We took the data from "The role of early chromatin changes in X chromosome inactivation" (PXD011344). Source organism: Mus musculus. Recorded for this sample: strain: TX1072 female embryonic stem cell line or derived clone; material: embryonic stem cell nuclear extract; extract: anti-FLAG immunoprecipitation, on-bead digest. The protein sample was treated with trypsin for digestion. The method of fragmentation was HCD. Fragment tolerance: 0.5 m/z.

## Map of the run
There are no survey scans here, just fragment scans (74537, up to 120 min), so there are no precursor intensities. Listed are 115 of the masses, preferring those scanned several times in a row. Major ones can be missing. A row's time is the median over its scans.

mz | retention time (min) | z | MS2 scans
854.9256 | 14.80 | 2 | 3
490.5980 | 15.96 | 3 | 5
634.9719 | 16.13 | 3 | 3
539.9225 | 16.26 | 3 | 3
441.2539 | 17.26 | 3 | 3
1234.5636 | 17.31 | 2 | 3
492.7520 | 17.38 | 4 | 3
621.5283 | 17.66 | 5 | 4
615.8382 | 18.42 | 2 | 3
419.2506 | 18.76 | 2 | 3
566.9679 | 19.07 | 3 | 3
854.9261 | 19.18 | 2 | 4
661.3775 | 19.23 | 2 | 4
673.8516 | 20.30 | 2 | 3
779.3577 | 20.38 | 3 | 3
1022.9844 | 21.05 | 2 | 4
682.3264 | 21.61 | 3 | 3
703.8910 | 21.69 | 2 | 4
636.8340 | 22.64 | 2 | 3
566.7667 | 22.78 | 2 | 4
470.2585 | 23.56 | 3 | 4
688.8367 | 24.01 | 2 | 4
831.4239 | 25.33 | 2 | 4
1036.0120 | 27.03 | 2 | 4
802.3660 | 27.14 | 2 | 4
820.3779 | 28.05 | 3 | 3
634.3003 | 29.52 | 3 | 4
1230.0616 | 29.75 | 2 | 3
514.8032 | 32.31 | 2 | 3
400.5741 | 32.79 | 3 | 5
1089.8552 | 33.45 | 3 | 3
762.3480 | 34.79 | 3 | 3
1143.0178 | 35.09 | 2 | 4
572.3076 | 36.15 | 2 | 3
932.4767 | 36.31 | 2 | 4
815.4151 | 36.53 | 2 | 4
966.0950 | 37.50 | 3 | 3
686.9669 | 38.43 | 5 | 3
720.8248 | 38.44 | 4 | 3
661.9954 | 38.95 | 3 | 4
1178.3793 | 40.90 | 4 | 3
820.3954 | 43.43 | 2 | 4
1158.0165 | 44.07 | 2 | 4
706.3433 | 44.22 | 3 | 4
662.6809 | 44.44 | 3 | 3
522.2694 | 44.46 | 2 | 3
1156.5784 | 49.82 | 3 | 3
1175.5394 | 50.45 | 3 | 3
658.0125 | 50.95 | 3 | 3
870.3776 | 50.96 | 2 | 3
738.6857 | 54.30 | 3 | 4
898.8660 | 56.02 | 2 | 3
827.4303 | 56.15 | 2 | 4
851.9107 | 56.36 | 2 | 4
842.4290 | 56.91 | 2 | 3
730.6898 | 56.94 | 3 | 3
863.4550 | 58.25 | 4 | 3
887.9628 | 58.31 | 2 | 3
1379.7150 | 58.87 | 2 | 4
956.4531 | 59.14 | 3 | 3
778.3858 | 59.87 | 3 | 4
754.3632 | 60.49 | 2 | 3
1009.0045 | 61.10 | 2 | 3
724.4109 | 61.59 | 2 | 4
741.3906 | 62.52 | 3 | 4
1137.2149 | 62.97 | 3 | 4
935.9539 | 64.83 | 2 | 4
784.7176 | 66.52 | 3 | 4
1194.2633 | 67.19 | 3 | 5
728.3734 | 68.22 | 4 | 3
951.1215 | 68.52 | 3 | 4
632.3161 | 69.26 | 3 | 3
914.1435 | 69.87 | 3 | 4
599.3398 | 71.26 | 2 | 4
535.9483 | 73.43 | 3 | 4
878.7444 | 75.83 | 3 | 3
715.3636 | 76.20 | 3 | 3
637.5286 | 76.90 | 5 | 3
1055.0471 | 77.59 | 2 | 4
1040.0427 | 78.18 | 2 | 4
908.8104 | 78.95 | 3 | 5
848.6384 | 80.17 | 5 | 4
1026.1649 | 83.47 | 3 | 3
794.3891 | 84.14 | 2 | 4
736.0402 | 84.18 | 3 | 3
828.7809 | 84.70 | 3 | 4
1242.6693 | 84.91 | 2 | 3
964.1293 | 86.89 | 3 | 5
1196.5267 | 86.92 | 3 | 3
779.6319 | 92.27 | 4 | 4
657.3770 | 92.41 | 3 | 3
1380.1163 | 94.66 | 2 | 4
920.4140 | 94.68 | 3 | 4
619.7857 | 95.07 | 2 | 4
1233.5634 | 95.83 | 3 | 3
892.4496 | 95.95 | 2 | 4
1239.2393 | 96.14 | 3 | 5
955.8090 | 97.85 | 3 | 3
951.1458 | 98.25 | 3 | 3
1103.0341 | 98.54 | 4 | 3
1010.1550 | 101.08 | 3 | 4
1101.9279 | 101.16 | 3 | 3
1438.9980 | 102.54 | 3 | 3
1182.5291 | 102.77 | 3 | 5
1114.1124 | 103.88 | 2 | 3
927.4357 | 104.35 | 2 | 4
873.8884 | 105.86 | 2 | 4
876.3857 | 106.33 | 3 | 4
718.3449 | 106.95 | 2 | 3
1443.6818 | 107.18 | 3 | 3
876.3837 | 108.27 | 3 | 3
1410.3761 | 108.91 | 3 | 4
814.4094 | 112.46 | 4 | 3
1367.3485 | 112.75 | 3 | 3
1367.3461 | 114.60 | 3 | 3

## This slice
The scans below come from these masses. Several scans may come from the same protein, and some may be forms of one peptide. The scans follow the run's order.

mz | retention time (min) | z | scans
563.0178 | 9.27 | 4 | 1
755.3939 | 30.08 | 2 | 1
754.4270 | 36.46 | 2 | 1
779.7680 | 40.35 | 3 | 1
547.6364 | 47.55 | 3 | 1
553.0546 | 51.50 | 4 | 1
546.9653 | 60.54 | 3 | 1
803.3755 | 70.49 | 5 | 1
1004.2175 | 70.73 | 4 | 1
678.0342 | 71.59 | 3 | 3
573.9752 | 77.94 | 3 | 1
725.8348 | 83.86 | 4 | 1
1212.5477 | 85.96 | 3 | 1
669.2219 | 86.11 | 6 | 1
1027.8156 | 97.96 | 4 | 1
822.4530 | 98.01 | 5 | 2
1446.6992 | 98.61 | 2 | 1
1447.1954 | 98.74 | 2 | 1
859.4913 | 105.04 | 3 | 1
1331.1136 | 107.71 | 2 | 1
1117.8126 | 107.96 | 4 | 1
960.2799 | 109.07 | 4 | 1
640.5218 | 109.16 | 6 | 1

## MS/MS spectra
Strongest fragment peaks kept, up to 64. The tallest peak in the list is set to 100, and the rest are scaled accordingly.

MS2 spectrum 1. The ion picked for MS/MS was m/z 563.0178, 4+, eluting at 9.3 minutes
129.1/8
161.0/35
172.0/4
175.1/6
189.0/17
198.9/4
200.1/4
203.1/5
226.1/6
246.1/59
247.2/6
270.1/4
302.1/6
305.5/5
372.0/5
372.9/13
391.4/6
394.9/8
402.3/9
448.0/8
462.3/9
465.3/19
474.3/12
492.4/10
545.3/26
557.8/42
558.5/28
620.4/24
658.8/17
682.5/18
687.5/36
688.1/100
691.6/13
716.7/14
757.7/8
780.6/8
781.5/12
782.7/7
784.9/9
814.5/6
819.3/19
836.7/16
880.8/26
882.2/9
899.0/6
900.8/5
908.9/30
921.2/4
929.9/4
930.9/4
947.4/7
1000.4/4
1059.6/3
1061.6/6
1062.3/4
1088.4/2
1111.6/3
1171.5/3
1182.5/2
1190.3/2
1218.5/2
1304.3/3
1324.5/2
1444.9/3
Call: GMSDVAQEKNKNQEESIDAR (99%)
Annotation: y1+ 175.1, y2+ 246.1, y4+ 474.3, y7+ 819.3, y8+ 947.4, y9+ 1061.6, y12++ 716.7, y15++ 880.8, y16++ 929.9, y16+++ 620.4, y17+++ 658.8, y18+++ 688.1, b2+ 189.0, a2+ 161.0, precursor-H2O++++ 558.5

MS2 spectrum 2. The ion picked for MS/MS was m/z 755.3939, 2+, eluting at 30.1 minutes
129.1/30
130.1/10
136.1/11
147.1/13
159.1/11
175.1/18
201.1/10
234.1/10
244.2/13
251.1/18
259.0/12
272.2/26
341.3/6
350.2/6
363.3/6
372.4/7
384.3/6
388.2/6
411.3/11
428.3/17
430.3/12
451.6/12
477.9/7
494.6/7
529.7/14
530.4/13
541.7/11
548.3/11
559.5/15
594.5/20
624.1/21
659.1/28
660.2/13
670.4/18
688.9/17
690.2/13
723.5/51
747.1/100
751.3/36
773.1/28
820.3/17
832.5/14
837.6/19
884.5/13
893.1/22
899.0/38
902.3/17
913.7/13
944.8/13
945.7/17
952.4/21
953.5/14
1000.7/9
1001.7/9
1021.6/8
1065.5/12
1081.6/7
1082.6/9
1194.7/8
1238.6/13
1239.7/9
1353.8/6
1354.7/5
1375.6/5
Call: LGQELCGMLHRPR (99%)
Annotation: y1+ 175.1, y2+ 272.2, y9+ 1082.6, y11++ 670.4, b8+ 832.5, b11+ 1238.6, y4-NH3+ 548.3, y3-NH3+ or b4-NH3+ 411.3, b4+ or y3+ 428.3, b10-NH3+ or y9-NH3+ 1065.5, b11+ isotope 1239.7

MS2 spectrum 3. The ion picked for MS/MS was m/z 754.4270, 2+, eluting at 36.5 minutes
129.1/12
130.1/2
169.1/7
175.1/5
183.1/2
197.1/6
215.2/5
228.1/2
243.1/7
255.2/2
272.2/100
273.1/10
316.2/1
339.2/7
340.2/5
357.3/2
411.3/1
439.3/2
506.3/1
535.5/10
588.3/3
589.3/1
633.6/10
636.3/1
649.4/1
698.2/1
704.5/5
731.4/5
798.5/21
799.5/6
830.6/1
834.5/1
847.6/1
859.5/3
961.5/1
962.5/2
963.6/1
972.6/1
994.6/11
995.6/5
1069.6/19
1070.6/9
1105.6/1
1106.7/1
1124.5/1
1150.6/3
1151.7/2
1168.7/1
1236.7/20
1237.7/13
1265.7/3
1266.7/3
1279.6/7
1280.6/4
Call: LEPVPLKGSSLDPR (99%)
Annotation: y1+ 175.1, y2+ 272.2, y7+ 731.4, y8+ 859.5, y10+ 1069.6, y10++ 535.5, y12+ 1265.7, y12++ 633.6, b2+ 243.1, b3+ 340.2, b4+ 439.3, b6+ 649.4, b8+ 834.5, b12+ 1236.7, y2-NH3+ 255.2, y11-H2O+ 1150.6, a2+ 215.2, y10+ isotope 1070.6, b12+ isotope 1237.7, y12+ isotope 1266.7

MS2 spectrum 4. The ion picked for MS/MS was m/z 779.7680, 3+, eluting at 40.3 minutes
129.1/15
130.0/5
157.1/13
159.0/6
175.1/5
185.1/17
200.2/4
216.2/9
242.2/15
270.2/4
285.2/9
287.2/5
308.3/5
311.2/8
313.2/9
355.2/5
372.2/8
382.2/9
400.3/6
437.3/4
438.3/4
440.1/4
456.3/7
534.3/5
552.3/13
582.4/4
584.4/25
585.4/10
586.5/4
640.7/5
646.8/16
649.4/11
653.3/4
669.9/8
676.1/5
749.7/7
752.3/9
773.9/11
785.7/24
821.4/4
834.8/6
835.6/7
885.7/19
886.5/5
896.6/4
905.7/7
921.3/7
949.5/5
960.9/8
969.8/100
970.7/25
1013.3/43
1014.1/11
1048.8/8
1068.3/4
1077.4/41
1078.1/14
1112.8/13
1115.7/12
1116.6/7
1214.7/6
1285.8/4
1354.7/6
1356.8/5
Call: LAGASPATVAAAAAVGSGSKDPLARK (99%)
Annotation: y5+ 584.4, y11+ 1115.7, y12+ 1214.7, y13+ 1285.8, y14+ 1356.8, y17++ 785.7, y19++ 885.7, y20++ 921.3, y21++ 969.8, y21+++ 646.8, y22++ 1013.3, y23++ 1048.8, y24++ 1077.4, y25++ 1112.8, b2+ 185.1, b3+ 242.2, b4+ 313.2, b5+ 400.3, y1-H2O+ 129.1, y8-H2O+ 896.6, y24-H2O++ 1068.3, b5-H2O+ 382.2, a5+ 372.2, a2+ or b4++ 157.1, y2-H2O+ or a4+ 285.2, y14-H2O++ or y22-H2O+++ 669.9, precursor-H2O+++ 773.9, y5+ isotope 585.4, y11+ isotope 1116.6

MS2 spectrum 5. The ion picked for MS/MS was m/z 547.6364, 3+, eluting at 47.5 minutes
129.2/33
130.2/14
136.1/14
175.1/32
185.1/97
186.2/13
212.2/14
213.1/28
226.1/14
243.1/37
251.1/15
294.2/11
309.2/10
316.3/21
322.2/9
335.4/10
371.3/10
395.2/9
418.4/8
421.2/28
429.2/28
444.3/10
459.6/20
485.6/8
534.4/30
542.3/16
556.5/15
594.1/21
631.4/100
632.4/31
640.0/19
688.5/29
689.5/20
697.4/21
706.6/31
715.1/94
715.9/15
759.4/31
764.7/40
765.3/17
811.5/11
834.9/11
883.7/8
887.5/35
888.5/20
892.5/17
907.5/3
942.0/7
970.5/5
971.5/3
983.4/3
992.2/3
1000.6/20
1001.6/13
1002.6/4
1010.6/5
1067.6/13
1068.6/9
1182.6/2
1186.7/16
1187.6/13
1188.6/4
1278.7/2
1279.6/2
Call: LVNQWIKQPLMDR (99%)
Annotation: y1+ 175.1, y3+ 421.2, y4+ 534.4, y5+ 631.4, y5++ 316.3, y6+ 759.4, y7+ 887.5, y7++ 444.3, y8+ 1000.6, y9+ 1186.7, y9++ 594.1, y11++ 715.1, y12++ 764.7, b2+ 213.1, b8+ 1010.6, y6-H2O++ 371.3, b3-H2O+ 309.2, a2+ 185.1, y5+ isotope 632.4, y7+ isotope 888.5, y8+ isotope 1001.6, y9+ isotope 1187.6

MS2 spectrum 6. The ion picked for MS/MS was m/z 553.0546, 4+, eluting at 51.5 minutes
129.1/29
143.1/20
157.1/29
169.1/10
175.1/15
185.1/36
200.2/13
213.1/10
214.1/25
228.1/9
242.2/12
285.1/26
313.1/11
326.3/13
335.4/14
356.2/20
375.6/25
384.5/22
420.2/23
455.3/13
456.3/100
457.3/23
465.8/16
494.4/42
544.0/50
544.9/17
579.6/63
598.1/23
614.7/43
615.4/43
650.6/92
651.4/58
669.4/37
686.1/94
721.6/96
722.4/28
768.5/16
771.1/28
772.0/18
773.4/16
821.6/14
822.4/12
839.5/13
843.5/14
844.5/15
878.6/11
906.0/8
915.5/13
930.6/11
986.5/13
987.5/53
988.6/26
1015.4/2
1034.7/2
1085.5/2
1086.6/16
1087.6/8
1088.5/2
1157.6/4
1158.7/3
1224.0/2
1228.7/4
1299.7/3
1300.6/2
Relative to scan 4, the neutral mass is about 128.09 Da lighter. Shared peaks include scan 4's b2+, b3+ and b4+. Moved by the same mass: scan 4's y5+ to 456.3 (y4+ here), y11+ to 987.5 (y10+ here), y12+ to 1086.6 (y11+ here), y13+ to 1157.6 (y12+ here), y14+ to 1228.7 (y13+ here).
Call: LAGASPATVAAAAAVGSGSKDPLAR (99%)
Annotation: y1+ 175.1, y4+ 456.3, y8+ 843.5, y9+ 930.6, y9++ 465.8, y10+ 987.5, y10++ 494.4, y11+ 1086.6, y11++ 544.0, y12+ 1157.6, y12++ 579.6, y13+ 1228.7, y13++ 614.7, y14+ 1299.7, y14++ 650.6, y15++ 686.1, y16++ 721.6, y17++ 771.1, b2+ 185.1, b3+ 242.2, b4+ 313.1, b8+ 669.4, b8++ 335.4, b9+ 768.5, b10+ 839.5, y2-H2O+ 228.1, b13-H2O+ 1034.7, a3+ 214.1, y18++ or b10-H2O+ 821.6, y4+ isotope 457.3, y10+ isotope 988.6, y11+ isotope 1087.6, y12+ isotope 1158.7, y14+ isotope 1300.6

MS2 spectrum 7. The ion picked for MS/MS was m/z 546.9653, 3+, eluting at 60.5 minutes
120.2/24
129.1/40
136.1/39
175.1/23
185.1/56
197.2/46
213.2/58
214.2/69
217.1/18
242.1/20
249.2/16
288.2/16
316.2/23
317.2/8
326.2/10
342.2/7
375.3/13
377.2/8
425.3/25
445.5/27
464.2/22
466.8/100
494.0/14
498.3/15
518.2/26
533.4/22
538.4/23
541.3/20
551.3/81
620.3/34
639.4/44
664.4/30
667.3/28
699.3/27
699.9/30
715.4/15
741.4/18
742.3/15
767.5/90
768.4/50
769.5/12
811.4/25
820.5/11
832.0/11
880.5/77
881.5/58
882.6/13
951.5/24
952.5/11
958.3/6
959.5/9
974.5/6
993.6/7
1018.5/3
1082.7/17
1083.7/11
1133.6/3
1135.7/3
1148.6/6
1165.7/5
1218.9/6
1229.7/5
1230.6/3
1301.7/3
Call: QLPAM(+15.99)MALQTLHLR (75%); QLPAMM(+15.99)ALQTLHLR (25%)
Positional isomers that this scan does not fully resolve.
Annotation (best match): y1+ 175.1, y2+ 288.2, y3+ 425.3, y3++ 213.2, y4+ 538.4, y5+ 639.4, y6+ 767.5, y7+ 880.5, y8+ 951.5, y9+ 1082.7, y10+ 1229.7, y12++ 699.3, y12+++ 466.8, b2+ 242.1, b10++ 551.3, b12-H2O++ 667.3, a2+ 214.2, precursor-H2O+++ 541.3, y6+ isotope 768.4, y8+ isotope 952.5, y9+ isotope 1083.7, y10+ isotope 1230.6

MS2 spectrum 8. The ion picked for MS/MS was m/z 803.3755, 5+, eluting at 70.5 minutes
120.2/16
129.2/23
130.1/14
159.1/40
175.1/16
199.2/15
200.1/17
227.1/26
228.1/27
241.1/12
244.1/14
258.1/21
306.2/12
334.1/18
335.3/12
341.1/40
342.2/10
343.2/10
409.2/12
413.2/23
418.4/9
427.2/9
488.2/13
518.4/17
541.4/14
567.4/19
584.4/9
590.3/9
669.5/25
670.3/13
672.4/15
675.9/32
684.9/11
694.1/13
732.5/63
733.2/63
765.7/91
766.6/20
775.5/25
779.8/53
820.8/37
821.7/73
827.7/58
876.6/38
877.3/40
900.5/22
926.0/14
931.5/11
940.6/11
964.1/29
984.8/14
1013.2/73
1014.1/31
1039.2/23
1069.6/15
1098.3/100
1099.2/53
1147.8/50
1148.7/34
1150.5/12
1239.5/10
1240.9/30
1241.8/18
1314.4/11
Call: QVINEGEEPENFFWVGIGAQKPYDDDAEYMKHTR (99%)
Annotation: y1+ 175.1, y3+ 413.2, y4+ 541.4, y5+ 672.4, y6++ 418.4, y8++ 518.4, y9+ 1150.5, y13++ 820.8, y17++ 1013.2, y17+++ 675.9, y18++ 1069.6, y19++ 1098.3, y19+++ 732.5, y20++ 1147.8, y20+++ 765.7, y21++ 1240.9, y21+++ 827.7, y22++ 1314.4, y22+++ 876.6, b2+ 228.1, b3+ 341.1, b5+ 584.4, b11+ 1239.5, y2-H2O+ 258.1, a2+ 200.1, a4+ 427.2, imm(F) 120.2, imm(W) 159.1

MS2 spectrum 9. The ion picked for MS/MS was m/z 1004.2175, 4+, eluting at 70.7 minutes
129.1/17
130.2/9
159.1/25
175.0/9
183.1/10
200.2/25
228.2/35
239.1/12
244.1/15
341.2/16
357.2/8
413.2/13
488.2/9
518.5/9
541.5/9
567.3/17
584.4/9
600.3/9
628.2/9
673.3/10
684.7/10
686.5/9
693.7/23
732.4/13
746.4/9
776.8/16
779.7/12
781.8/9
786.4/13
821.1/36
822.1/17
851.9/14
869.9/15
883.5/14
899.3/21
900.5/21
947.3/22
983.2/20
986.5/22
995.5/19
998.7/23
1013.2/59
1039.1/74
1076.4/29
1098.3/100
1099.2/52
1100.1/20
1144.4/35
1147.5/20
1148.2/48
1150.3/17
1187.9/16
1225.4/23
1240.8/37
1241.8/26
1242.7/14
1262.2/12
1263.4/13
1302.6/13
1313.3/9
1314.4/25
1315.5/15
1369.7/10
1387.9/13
Call: QVINEGEEPENFFWVGIGAQKPYDDDAEYMKHTR at M+1 (80%); QVINEGEEPENFFWVGIGAQ(+0.98)KPYDDDAEYMKHTR (5%)
Annotation (best match): y1+ 175.0, y3+ 413.2, y4+ 541.5, y8++ 518.5, y13++ 821.1, y17++ 1013.2, y19++ 1098.3, y20++ 1147.5, y21++ 1240.8, y22++ 1314.4, y23++ 1387.9, y26+++ 1039.1, b2+ 228.2, b3+ 341.2, b5+ 584.4, b8+ 899.3, y7-NH3+ 947.3, b5-NH3+ 567.3, a2+ 200.2, imm(W) 159.1

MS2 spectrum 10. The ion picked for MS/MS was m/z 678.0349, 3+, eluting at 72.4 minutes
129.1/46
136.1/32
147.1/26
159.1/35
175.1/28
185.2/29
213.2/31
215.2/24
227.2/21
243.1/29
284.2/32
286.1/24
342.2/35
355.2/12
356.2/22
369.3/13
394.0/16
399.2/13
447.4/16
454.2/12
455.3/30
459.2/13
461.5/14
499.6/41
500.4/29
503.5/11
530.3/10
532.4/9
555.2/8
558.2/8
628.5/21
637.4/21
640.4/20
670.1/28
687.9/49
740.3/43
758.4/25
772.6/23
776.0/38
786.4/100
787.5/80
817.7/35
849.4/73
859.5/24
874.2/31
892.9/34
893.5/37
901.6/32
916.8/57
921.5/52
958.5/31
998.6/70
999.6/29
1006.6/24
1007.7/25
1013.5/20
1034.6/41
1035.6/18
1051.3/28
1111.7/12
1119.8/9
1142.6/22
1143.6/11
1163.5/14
Call: LNRTGLCYLPEELAALQK (99%)
Annotation: y1+ 147.1, y4+ 459.2, y5+ 530.3, y7+ 772.6, y8+ 901.6, y9+ 998.6, y9++ 499.6, y10+ 1111.7, b4++ 243.1, b7+ 758.4, b8+ 921.5, b8++ 461.5, b9+ 1034.6, y1-H2O+ 129.1, b6-H2O+ 637.4, a3+ 356.2, imm(Y) 136.1, y9+ isotope 999.6, b9+ isotope 1035.6

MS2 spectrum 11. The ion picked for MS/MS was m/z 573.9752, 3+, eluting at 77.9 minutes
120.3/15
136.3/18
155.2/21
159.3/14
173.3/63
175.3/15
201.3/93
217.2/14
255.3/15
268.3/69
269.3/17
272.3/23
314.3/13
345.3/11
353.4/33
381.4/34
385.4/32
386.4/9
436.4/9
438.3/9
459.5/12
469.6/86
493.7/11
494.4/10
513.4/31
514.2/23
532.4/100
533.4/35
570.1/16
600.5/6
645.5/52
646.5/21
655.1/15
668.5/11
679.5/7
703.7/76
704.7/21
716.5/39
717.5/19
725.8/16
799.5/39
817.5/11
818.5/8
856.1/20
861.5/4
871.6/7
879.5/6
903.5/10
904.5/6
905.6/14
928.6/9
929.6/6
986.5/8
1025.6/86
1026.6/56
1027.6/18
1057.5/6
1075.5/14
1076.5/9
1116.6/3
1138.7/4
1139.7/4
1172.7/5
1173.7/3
Call: TDQMKADLTALFLPR (99%)
Annotation: y1+ 175.3, y2+ 272.3, y3+ 385.4, y4+ 532.4, y5+ 645.5, y6+ 716.5, y7+ 817.5, y10+ 1116.6, y12+++ 459.5, b2+ 217.2, b3+ 345.3, b3++ 173.3, b8+ 903.5, b10+ 1075.5, b12++ 668.5, y2-NH3+ 255.3, y12-H2O++ 679.5, b9-H2O+ 986.5, b10-H2O+ 1057.5, y3+ isotope 386.4, y4+ isotope 533.4, y5+ isotope 646.5, y6+ isotope 717.5, b8+ isotope 904.5, b10+ isotope 1076.5

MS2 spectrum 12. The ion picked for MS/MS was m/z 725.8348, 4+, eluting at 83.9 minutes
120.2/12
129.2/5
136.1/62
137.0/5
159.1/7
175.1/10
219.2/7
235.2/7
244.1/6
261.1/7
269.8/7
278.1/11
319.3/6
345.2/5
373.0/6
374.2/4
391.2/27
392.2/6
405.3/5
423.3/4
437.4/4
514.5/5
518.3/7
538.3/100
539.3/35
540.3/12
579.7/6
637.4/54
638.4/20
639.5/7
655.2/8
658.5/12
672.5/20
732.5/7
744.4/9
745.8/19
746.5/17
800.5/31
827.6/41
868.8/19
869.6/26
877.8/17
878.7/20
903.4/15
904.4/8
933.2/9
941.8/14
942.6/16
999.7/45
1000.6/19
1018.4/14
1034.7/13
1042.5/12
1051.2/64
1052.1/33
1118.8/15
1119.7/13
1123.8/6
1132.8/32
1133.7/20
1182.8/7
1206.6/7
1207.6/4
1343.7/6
Call: FTRLPEEEFGHFYTQDCYVFLCR (99%)
Annotation: y1+ 175.1, y2+ 278.1, y3+ 391.2, y4+ 538.3, y4++ 269.8, y5+ 637.4, y5++ 319.3, y6+ 800.5, y7+ 903.4, y8+ 1018.4, b3+ 405.3, b4+ 518.3, b6+ 744.4, b6++ 373.0, b7++ 437.4, b10+ 1206.6, b11+ 1343.7, b11++ 672.5, b12++ 745.8, b13++ 827.6, b14++ 877.8, b15++ 941.8, b16++ 999.7, b17++ 1051.2, b18++ 1132.8, y2-NH3+ 261.1, y3-NH3+ 374.2, b15-H2O++ 933.2, imm(Y) 136.1, y3+ isotope 392.2, y4+ isotope 539.3, y5+ isotope 638.4, y7+ isotope 904.4, b10+ isotope 1207.6

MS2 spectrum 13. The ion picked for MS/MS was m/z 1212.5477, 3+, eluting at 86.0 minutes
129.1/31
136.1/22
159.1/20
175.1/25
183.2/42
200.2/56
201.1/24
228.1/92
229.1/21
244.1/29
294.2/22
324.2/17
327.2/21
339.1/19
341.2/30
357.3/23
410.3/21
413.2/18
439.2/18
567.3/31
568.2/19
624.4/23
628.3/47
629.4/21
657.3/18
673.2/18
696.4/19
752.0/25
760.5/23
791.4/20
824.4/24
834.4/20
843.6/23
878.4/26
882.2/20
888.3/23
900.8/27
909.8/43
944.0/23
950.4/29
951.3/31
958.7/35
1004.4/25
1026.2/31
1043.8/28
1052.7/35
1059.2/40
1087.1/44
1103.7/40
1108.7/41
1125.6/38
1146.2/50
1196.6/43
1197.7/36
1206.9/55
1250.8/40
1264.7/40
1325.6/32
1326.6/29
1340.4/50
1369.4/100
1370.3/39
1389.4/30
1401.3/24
Call: QVINEGEEPENFFWVGIGAQ(+0.98)KPYDDDAEYM(+15.99)K (35%); QVINEGEEPENFFWVGIGAQKPYDDDAEYM(+15.99)K at M+1 (5%)
Deamidation and a 13C precursor both add about 1 Da.
Annotation (best match): y2+ 294.2, y5+ 657.3, y12++ 760.5, y14++ 824.4, y23++ 1369.4, b2+ 228.1, b3+ 341.2, b19++ 1059.2, y1-H2O+ 129.1, y3-H2O+ 439.2, b3-NH3+ 324.2, b5-NH3+ 567.3, b6-NH3+ 624.4, b8-NH3+ 882.2, a2+ 200.2, y16++ or b15++ 909.8, y19++ or b10+ 1125.6, precursor-H2O+++ 1206.9, imm(Y) 136.1, imm(W) 159.1

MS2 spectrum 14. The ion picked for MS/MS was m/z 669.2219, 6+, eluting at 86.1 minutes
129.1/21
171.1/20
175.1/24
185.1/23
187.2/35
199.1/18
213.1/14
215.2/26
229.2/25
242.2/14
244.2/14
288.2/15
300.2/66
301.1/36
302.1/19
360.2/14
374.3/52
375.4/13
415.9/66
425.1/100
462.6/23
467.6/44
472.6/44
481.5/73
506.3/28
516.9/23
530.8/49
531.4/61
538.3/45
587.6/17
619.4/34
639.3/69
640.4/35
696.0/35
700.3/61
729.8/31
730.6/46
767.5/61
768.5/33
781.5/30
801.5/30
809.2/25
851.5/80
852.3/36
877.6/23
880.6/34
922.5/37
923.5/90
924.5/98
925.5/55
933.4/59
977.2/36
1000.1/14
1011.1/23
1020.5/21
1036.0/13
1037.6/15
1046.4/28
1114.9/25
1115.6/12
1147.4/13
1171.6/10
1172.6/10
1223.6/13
Call: RLVHLQTLVLNGNPLLHAQLRQLPAMMALQTLHLR at M+1 (60%); RLVHLQTLVLNGNPLLHAQ(+0.98)LRQLPAMMALQTLHLR (15%); RLVHLQTLVLNGNPLLHAQLRQ(+0.98)LPAMMALQTLHLR (15%); RLVHLQTLVLN(+0.98)GNPLLHAQLRQLPAMMALQTLHLR (5%)
Deamidation and a 13C precursor both add about 1 Da.
Annotation (best match): y1+ 175.1, y2+ 288.2, y3+ 425.1, y3++ 213.1, y4+ 538.3, y5+ 639.3, y6+ 767.5, y7+ 880.6, y18++ 1046.4, y19++ 1114.9, y20++ 1171.6, b3++ 185.1, b4+ 506.3, b5+ 619.4, b6++ 374.3, b8++ 481.5, b9++ 530.8, b10++ 587.6, b13++ 729.8, b27+++ 1020.5, a1+ 129.1, a2+ 242.2, y5+ isotope 640.4, y6+ isotope 768.5

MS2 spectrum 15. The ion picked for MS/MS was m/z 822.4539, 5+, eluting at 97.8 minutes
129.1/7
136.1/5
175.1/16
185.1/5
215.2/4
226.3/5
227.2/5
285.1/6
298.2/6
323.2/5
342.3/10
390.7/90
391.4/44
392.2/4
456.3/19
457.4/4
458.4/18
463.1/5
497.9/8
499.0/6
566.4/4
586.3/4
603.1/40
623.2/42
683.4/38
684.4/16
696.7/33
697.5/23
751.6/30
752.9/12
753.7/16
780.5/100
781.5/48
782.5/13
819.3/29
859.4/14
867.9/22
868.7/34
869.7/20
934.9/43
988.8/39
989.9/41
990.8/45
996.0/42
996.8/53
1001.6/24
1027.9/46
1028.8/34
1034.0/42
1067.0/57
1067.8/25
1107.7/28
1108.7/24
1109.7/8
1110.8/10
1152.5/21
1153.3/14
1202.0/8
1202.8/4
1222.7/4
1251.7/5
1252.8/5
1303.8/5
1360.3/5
Call: NRLVTLPEAIHFLTEIQVLDVRENPSLVMPPKPADR (99%)
Annotation: y1+ 175.1, y4+ 458.4, y5+ 586.3, y6+ 683.4, y6++ 342.3, y7+ 780.5, y7++ 390.7, y8++ 456.3, y26+++ 1001.6, b2++ 136.1, b9++ 497.9, b10+ 1107.7, b11++ 623.2, b12++ 696.7, b15++ 867.9, b17++ 988.8, b20++ 1152.5, b21++ 1202.0, b24+++ 934.9, b26+++ 996.0, b27+++ 1034.0, b5-H2O+ 566.4, y19++ or b28+++ 1067.0, precursor-H2O^5 819.3, y6+ isotope 684.4, y7+ isotope 781.5, b10+ isotope 1108.7

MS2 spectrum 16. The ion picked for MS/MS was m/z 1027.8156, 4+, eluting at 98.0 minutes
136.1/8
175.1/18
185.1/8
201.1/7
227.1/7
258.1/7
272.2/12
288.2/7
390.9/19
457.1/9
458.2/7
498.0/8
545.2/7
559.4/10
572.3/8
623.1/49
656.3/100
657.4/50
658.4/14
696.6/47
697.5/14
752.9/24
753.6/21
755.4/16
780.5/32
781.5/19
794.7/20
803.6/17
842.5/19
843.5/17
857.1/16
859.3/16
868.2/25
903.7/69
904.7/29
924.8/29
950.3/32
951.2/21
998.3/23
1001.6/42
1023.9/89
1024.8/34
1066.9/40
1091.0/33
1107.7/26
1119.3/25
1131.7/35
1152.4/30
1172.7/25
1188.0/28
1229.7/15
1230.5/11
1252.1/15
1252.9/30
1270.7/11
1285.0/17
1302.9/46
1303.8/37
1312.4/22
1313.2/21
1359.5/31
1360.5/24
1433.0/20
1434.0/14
The same neutral mass as scan 15, in a different charge state and at about the same time. The peaks in common include scan 15's b11++, b12++, b15++, b20++, y1+, y7+, y7++ and y26+++.
Call: NRLVTLPEAIHFLTEIQVLDVRENPSLVMPPKPADR (90%)
Annotation: y1+ 175.1, y7+ 780.5, y7++ 390.9, y16++ 903.7, y21++ 1188.0, y22++ 1252.1, y23++ 1302.9, y24++ 1359.5, y25++ 1433.0, y26+++ 1001.6, b2++ 136.1, b9++ 498.0, b10+ 1107.7, b11++ 623.1, b12++ 696.6, b13++ 752.9, b14++ 803.6, b15++ 868.2, b16++ 924.8, b20++ 1152.4, b35+++ 1312.4, y2-H2O+ 272.2, b22-H2O++ 1270.7, b7+ or b14-H2O++ 794.7, y19++ or b28+++ 1066.9, y7+ isotope 781.5

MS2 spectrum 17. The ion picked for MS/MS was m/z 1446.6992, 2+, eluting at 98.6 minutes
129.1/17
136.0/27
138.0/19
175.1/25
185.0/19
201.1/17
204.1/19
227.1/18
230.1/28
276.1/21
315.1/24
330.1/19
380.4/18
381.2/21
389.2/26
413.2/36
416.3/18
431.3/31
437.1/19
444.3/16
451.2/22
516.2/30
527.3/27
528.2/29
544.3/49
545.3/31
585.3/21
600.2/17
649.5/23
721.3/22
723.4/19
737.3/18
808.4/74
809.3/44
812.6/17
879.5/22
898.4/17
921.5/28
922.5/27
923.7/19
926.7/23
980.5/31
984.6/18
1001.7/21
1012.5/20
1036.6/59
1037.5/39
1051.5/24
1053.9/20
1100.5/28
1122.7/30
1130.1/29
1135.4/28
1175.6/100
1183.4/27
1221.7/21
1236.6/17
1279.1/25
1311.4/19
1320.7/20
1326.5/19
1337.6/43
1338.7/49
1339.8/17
Call: TQSNLPTSLEGLSNLSDVDLSCNDLTR (90%)
Annotation: y1+ 175.1, y2+ 276.1, y3+ 389.2, y6+ 721.3, y7+ 808.4, y8+ 921.5, y9+ 1036.6, y12+ 1337.6, b2+ 230.1, b4+ 431.3, b5+ 544.3, b4-H2O+ 413.2, b5-NH3+ 527.3, a5+ 516.2, a11+ 1100.5, y7+ isotope 809.3, y9+ isotope 1037.5

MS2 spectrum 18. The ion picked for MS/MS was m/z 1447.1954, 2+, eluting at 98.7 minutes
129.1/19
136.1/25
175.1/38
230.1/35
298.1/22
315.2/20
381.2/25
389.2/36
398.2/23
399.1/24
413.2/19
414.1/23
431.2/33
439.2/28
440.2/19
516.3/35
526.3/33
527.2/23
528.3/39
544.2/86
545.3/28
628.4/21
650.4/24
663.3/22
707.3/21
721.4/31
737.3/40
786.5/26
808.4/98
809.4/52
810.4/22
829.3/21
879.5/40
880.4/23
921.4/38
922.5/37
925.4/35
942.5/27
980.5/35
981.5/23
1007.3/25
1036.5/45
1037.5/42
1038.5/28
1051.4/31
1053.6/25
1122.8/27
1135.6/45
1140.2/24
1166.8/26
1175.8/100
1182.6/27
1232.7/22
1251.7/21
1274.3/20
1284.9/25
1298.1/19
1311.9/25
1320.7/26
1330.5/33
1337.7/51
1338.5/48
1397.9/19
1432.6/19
Call: TQSNLPTSLEGLSNLSDVDLSCNDLTR at M+1 (55%); TQSNLPTSLEGLSN(+0.98)LSDVDLSCNDLTR (25%)
Annotation (best match): y1+ 175.1, y3+ 389.2, y6+ 721.4, y7+ 808.4, y8+ 921.4, y9+ 1036.5, y10+ 1135.6, y12+ 1337.7, b2+ 230.1, b4+ 431.2, b5+ 544.2, b8+ 829.3, b9+ 942.5, b4-H2O+ 413.2, b4-NH3+ 414.1, b5-H2O+ 526.3, b9-NH3+ 925.4, b10-H2O+ 1053.6, a5+ 516.3, b5+ isotope 545.3, y7+ isotope 809.4, y12+ isotope 1338.5

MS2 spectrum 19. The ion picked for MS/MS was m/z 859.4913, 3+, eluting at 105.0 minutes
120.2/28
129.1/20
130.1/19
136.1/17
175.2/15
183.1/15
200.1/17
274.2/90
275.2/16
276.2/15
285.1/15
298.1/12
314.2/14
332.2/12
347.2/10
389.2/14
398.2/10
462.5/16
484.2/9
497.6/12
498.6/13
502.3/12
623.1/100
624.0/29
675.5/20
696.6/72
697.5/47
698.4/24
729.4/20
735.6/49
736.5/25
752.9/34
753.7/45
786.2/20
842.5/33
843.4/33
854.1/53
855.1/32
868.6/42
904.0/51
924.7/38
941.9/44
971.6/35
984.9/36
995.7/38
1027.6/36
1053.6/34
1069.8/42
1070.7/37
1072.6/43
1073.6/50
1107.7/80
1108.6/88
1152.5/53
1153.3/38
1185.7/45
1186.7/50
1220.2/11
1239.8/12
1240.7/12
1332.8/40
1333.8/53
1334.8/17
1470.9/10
Relative to scan 15, the neutral mass is about 1531.78 Da lighter. Shared peaks include scan 15's b2++, b10+, b11++, b12++, b20++ and y1+.
Call: NRLVTLPEAIHFLTEIQVLDVR (99%)
Annotation: y1+ 175.2, y2+ 274.2, y3+ 389.2, y4+ 502.3, y6+ 729.4, y7+ 842.5, y8+ 971.6, y9+ 1072.6, y10+ 1185.7, y11+ 1332.8, y12++ 735.6, b2++ 136.1, b7++ 398.2, b8++ 462.5, b10+ 1107.7, b11++ 623.1, b12++ 696.6, b13++ 752.9, b16++ 924.7, b20++ 1152.5, imm(F) 120.2

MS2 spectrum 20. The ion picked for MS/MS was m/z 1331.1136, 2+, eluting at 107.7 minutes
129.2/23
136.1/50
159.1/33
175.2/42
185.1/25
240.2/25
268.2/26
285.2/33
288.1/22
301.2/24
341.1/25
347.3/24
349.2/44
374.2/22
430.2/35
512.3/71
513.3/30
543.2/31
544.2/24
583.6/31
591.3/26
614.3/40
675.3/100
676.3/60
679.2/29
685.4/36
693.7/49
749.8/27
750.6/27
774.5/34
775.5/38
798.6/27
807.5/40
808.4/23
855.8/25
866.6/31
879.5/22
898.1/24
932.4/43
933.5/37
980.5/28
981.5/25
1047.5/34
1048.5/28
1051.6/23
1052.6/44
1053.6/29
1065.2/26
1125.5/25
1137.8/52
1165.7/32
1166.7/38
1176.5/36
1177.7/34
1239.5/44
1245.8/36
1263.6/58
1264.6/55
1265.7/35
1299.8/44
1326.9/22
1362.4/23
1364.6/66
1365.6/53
Call: SSSTAYMQLKSLTSEDSAVYYCAR (90%)
Annotation: y1+ 175.2, y3+ 349.2, y4+ 512.3, y5+ 675.3, y6+ 774.5, y8+ 932.4, y9+ 1047.5, y10+ 1176.5, y11+ 1263.6, y12+ 1364.6, b11-H2O+ 1166.7, imm(Y) 136.1, y4+ isotope 513.3, y9+ isotope 1048.5, y11+ isotope 1264.6, y12+ isotope 1365.6

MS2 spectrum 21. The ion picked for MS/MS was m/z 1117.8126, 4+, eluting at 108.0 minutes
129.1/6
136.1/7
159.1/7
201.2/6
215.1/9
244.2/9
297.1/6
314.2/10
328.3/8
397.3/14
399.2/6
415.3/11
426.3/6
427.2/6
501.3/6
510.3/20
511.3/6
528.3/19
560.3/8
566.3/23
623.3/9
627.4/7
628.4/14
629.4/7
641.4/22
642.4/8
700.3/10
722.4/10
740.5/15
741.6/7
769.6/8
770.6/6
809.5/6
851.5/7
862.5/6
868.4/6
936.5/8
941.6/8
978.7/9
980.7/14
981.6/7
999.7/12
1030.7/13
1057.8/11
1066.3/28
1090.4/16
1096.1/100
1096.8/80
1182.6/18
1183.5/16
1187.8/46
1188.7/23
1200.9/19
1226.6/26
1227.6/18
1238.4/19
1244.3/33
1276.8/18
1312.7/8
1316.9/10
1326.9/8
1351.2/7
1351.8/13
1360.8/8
Call: AEITLLVQGQEPPGFWDVLGGEPSEIKNHVPDDFWPPQPK at M+1 (75%); AEITLLVQGQ(+0.98)EPPGFWDVLGGEPSEIKNHVPDDFWPPQPK (5%)
Annotation (best match): y2+ 244.2, y5+ 566.3, y10+ 1226.6, y18++ 1066.3, y21++ 1187.8, y22++ 1244.3, y24++ 1351.2, y32+++ 1200.9, b2+ 201.2, b3+ 314.2, b4+ 415.3, b5+ 528.3, b6+ 641.4, b7+ 740.5, b8+ 868.4, b11+ 1182.6, y1-H2O+ 129.1, b4-H2O+ 397.3, b5-H2O+ 510.3, b6-H2O+ 623.3, b7-H2O+ 722.4, b8-NH3+ 851.5, b25-H2O++ 1316.9, imm(W) 159.1, b5-H2O+ isotope 511.3, b6+ isotope 642.4, b7+ isotope 741.6, b11+ isotope 1183.5, y10+ isotope 1227.6

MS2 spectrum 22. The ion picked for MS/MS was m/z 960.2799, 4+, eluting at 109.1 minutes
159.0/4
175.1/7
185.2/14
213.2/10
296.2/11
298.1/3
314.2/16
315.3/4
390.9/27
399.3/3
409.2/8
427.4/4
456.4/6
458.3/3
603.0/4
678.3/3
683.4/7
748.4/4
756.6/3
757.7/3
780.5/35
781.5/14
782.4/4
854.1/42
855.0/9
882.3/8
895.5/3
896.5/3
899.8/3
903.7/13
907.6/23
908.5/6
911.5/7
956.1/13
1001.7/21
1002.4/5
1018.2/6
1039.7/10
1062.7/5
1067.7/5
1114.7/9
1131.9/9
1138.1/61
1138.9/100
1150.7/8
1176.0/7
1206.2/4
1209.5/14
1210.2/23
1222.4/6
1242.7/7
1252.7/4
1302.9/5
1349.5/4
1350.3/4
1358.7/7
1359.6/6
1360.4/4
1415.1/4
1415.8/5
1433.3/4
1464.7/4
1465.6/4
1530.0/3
Against scan 15, the neutral mass is about 270.14 Da lighter. The peaks in common include scan 15's y1+, y4+, y6+, y7+, y7++, y8++ and y26+++.
Call: LVTLPEAIHFLTEIQVLDVRENPSLVMPPKPADR (99%)
Annotation: y1+ 175.1, y4+ 458.3, y6+ 683.4, y7+ 780.5, y7++ 390.9, y8+ 911.5, y8++ 456.4, y16++ 903.7, y23++ 1302.9, y26+++ 1001.7, y30+++ 1138.1, b2+ 213.2, b3+ 314.2, b4+ 427.4, b27++ 1530.0, b3-H2O+ 296.2, b4-H2O+ 409.2, a2+ 185.2, a4+ 399.3, b21++ or y32+++ 1209.5, precursor-H2O++++ 956.1, y7+ isotope 781.5

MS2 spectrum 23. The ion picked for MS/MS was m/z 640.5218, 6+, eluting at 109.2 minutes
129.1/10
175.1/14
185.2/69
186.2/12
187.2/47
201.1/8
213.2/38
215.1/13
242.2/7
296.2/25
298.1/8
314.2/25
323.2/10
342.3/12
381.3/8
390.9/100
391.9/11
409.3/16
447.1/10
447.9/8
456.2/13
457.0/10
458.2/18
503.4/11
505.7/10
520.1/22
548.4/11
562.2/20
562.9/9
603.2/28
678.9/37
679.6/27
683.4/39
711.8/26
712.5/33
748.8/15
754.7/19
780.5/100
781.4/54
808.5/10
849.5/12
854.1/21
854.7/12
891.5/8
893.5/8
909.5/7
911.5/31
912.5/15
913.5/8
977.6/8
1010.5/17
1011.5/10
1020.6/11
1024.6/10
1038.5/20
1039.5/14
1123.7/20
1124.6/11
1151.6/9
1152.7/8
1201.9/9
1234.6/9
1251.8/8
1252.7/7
Same neutral mass as scan 22, in a different charge state and at about the same time. Recurring here: that scan's b3+, y1+, y4+, y6+, y7+, y7++, y8+ and y8++.
Call: LVTLPEAIHFLTEIQVLDVRENPSLVMPPKPADR (90%)
Annotation: y1+ 175.1, y4+ 458.2, y6+ 683.4, y6++ 342.3, y7+ 780.5, y7++ 390.9, y8+ 911.5, y8++ 456.2, y9+ 1010.5, y10+ 1123.7, y18+++ 678.9, y20+++ 754.7, b2+ 213.2, b3+ 314.2, b11+ 1234.6, b27+++ 1020.6, y8-H2O+ 893.5, b3-H2O+ 296.2, b4-H2O+ 409.3, a2+ 185.2, y7+ isotope 781.4, y8+ isotope 912.5, y9+ isotope 1011.5, y10+ isotope 1124.6

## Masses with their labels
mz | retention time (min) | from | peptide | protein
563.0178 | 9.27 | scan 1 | GMSDVAQEKNKNQEESIDAR | Flii
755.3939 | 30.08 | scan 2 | LGQELCGMLHRPR | Flii
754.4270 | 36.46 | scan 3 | LEPVPLKGSSLDPR | Flii
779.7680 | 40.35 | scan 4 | LAGASPATVAAAAAVGSGSKDPLARK | Flii
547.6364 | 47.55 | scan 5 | LVNQWIKQPLMDR | Msh2
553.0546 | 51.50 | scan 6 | LAGASPATVAAAAAVGSGSKDPLAR | Flii
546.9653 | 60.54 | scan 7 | QLPAM(+15.99)MALQTLHLR (site uncertain) | Flii
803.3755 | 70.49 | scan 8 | QVINEGEEPENFFWVGIGAQKPYDDDAEYMKHTR | Flii
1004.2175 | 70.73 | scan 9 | QVINEGEEPENFFWVGIGAQKPYDDDAEYMKHTR at M+1 (modification uncertain) | Flii
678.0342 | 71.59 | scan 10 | LNRTGLCYLPEELAALQK | Flii
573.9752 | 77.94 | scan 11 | TDQMKADLTALFLPR | Flii
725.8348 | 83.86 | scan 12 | FTRLPEEEFGHFYTQDCYVFLCR | Flii
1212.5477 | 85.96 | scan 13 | QVINEGEEPENFFWVGIGAQ(+0.98)KPYDDDAEYM(+15.99)K (only a guess) | Flii, if the peptide is right
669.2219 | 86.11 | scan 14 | RLVHLQTLVLNGNPLLHAQLRQLPAMMALQTLHLR at M+1 (uncertain) | Flii
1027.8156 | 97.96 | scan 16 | NRLVTLPEAIHFLTEIQVLDVRENPSLVMPPKPADR | Flii
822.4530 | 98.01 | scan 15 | NRLVTLPEAIHFLTEIQVLDVRENPSLVMPPKPADR | Flii
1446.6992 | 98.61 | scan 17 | TQSNLPTSLEGLSNLSDVDLSCNDLTR | Flii
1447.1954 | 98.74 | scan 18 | TQSNLPTSLEGLSNLSDVDLSCNDLTR at M+1 (uncertain) | Flii, if the peptide is right
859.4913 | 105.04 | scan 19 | NRLVTLPEAIHFLTEIQVLDVR | Flii
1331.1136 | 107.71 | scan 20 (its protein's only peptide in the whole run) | SSSTAYMQLKSLTSEDSAVYYCAR | a variant or close relative of Igh (rests on one peptide)
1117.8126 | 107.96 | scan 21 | AEITLLVQGQEPPGFWDVLGGEPSEIKNHVPDDFWPPQPK at M+1 (uncertain) | Flii, if the peptide is right
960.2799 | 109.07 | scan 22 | LVTLPEAIHFLTEIQVLDVRENPSLVMPPKPADR | Flii
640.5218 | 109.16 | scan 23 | LVTLPEAIHFLTEIQVLDVRENPSLVMPPKPADR | Flii

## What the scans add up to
- Scans 1, 2, 3, 4, 6, 7, 8, 9, 10, 11, 12, 14, 15, 16, 17, 19, 22 and 23: 15 peptides of Protein flightless-1 homolog (Flii, Q9JJ28). These scans cover residues 40-57, 172-206, 211-237, 350-385, 402-427, 448-467, 632-645, 803-815, 870-884, 917-939 and 1134-1167 of its 1271 residues. Scans 13, 18 and 21 may belong here too.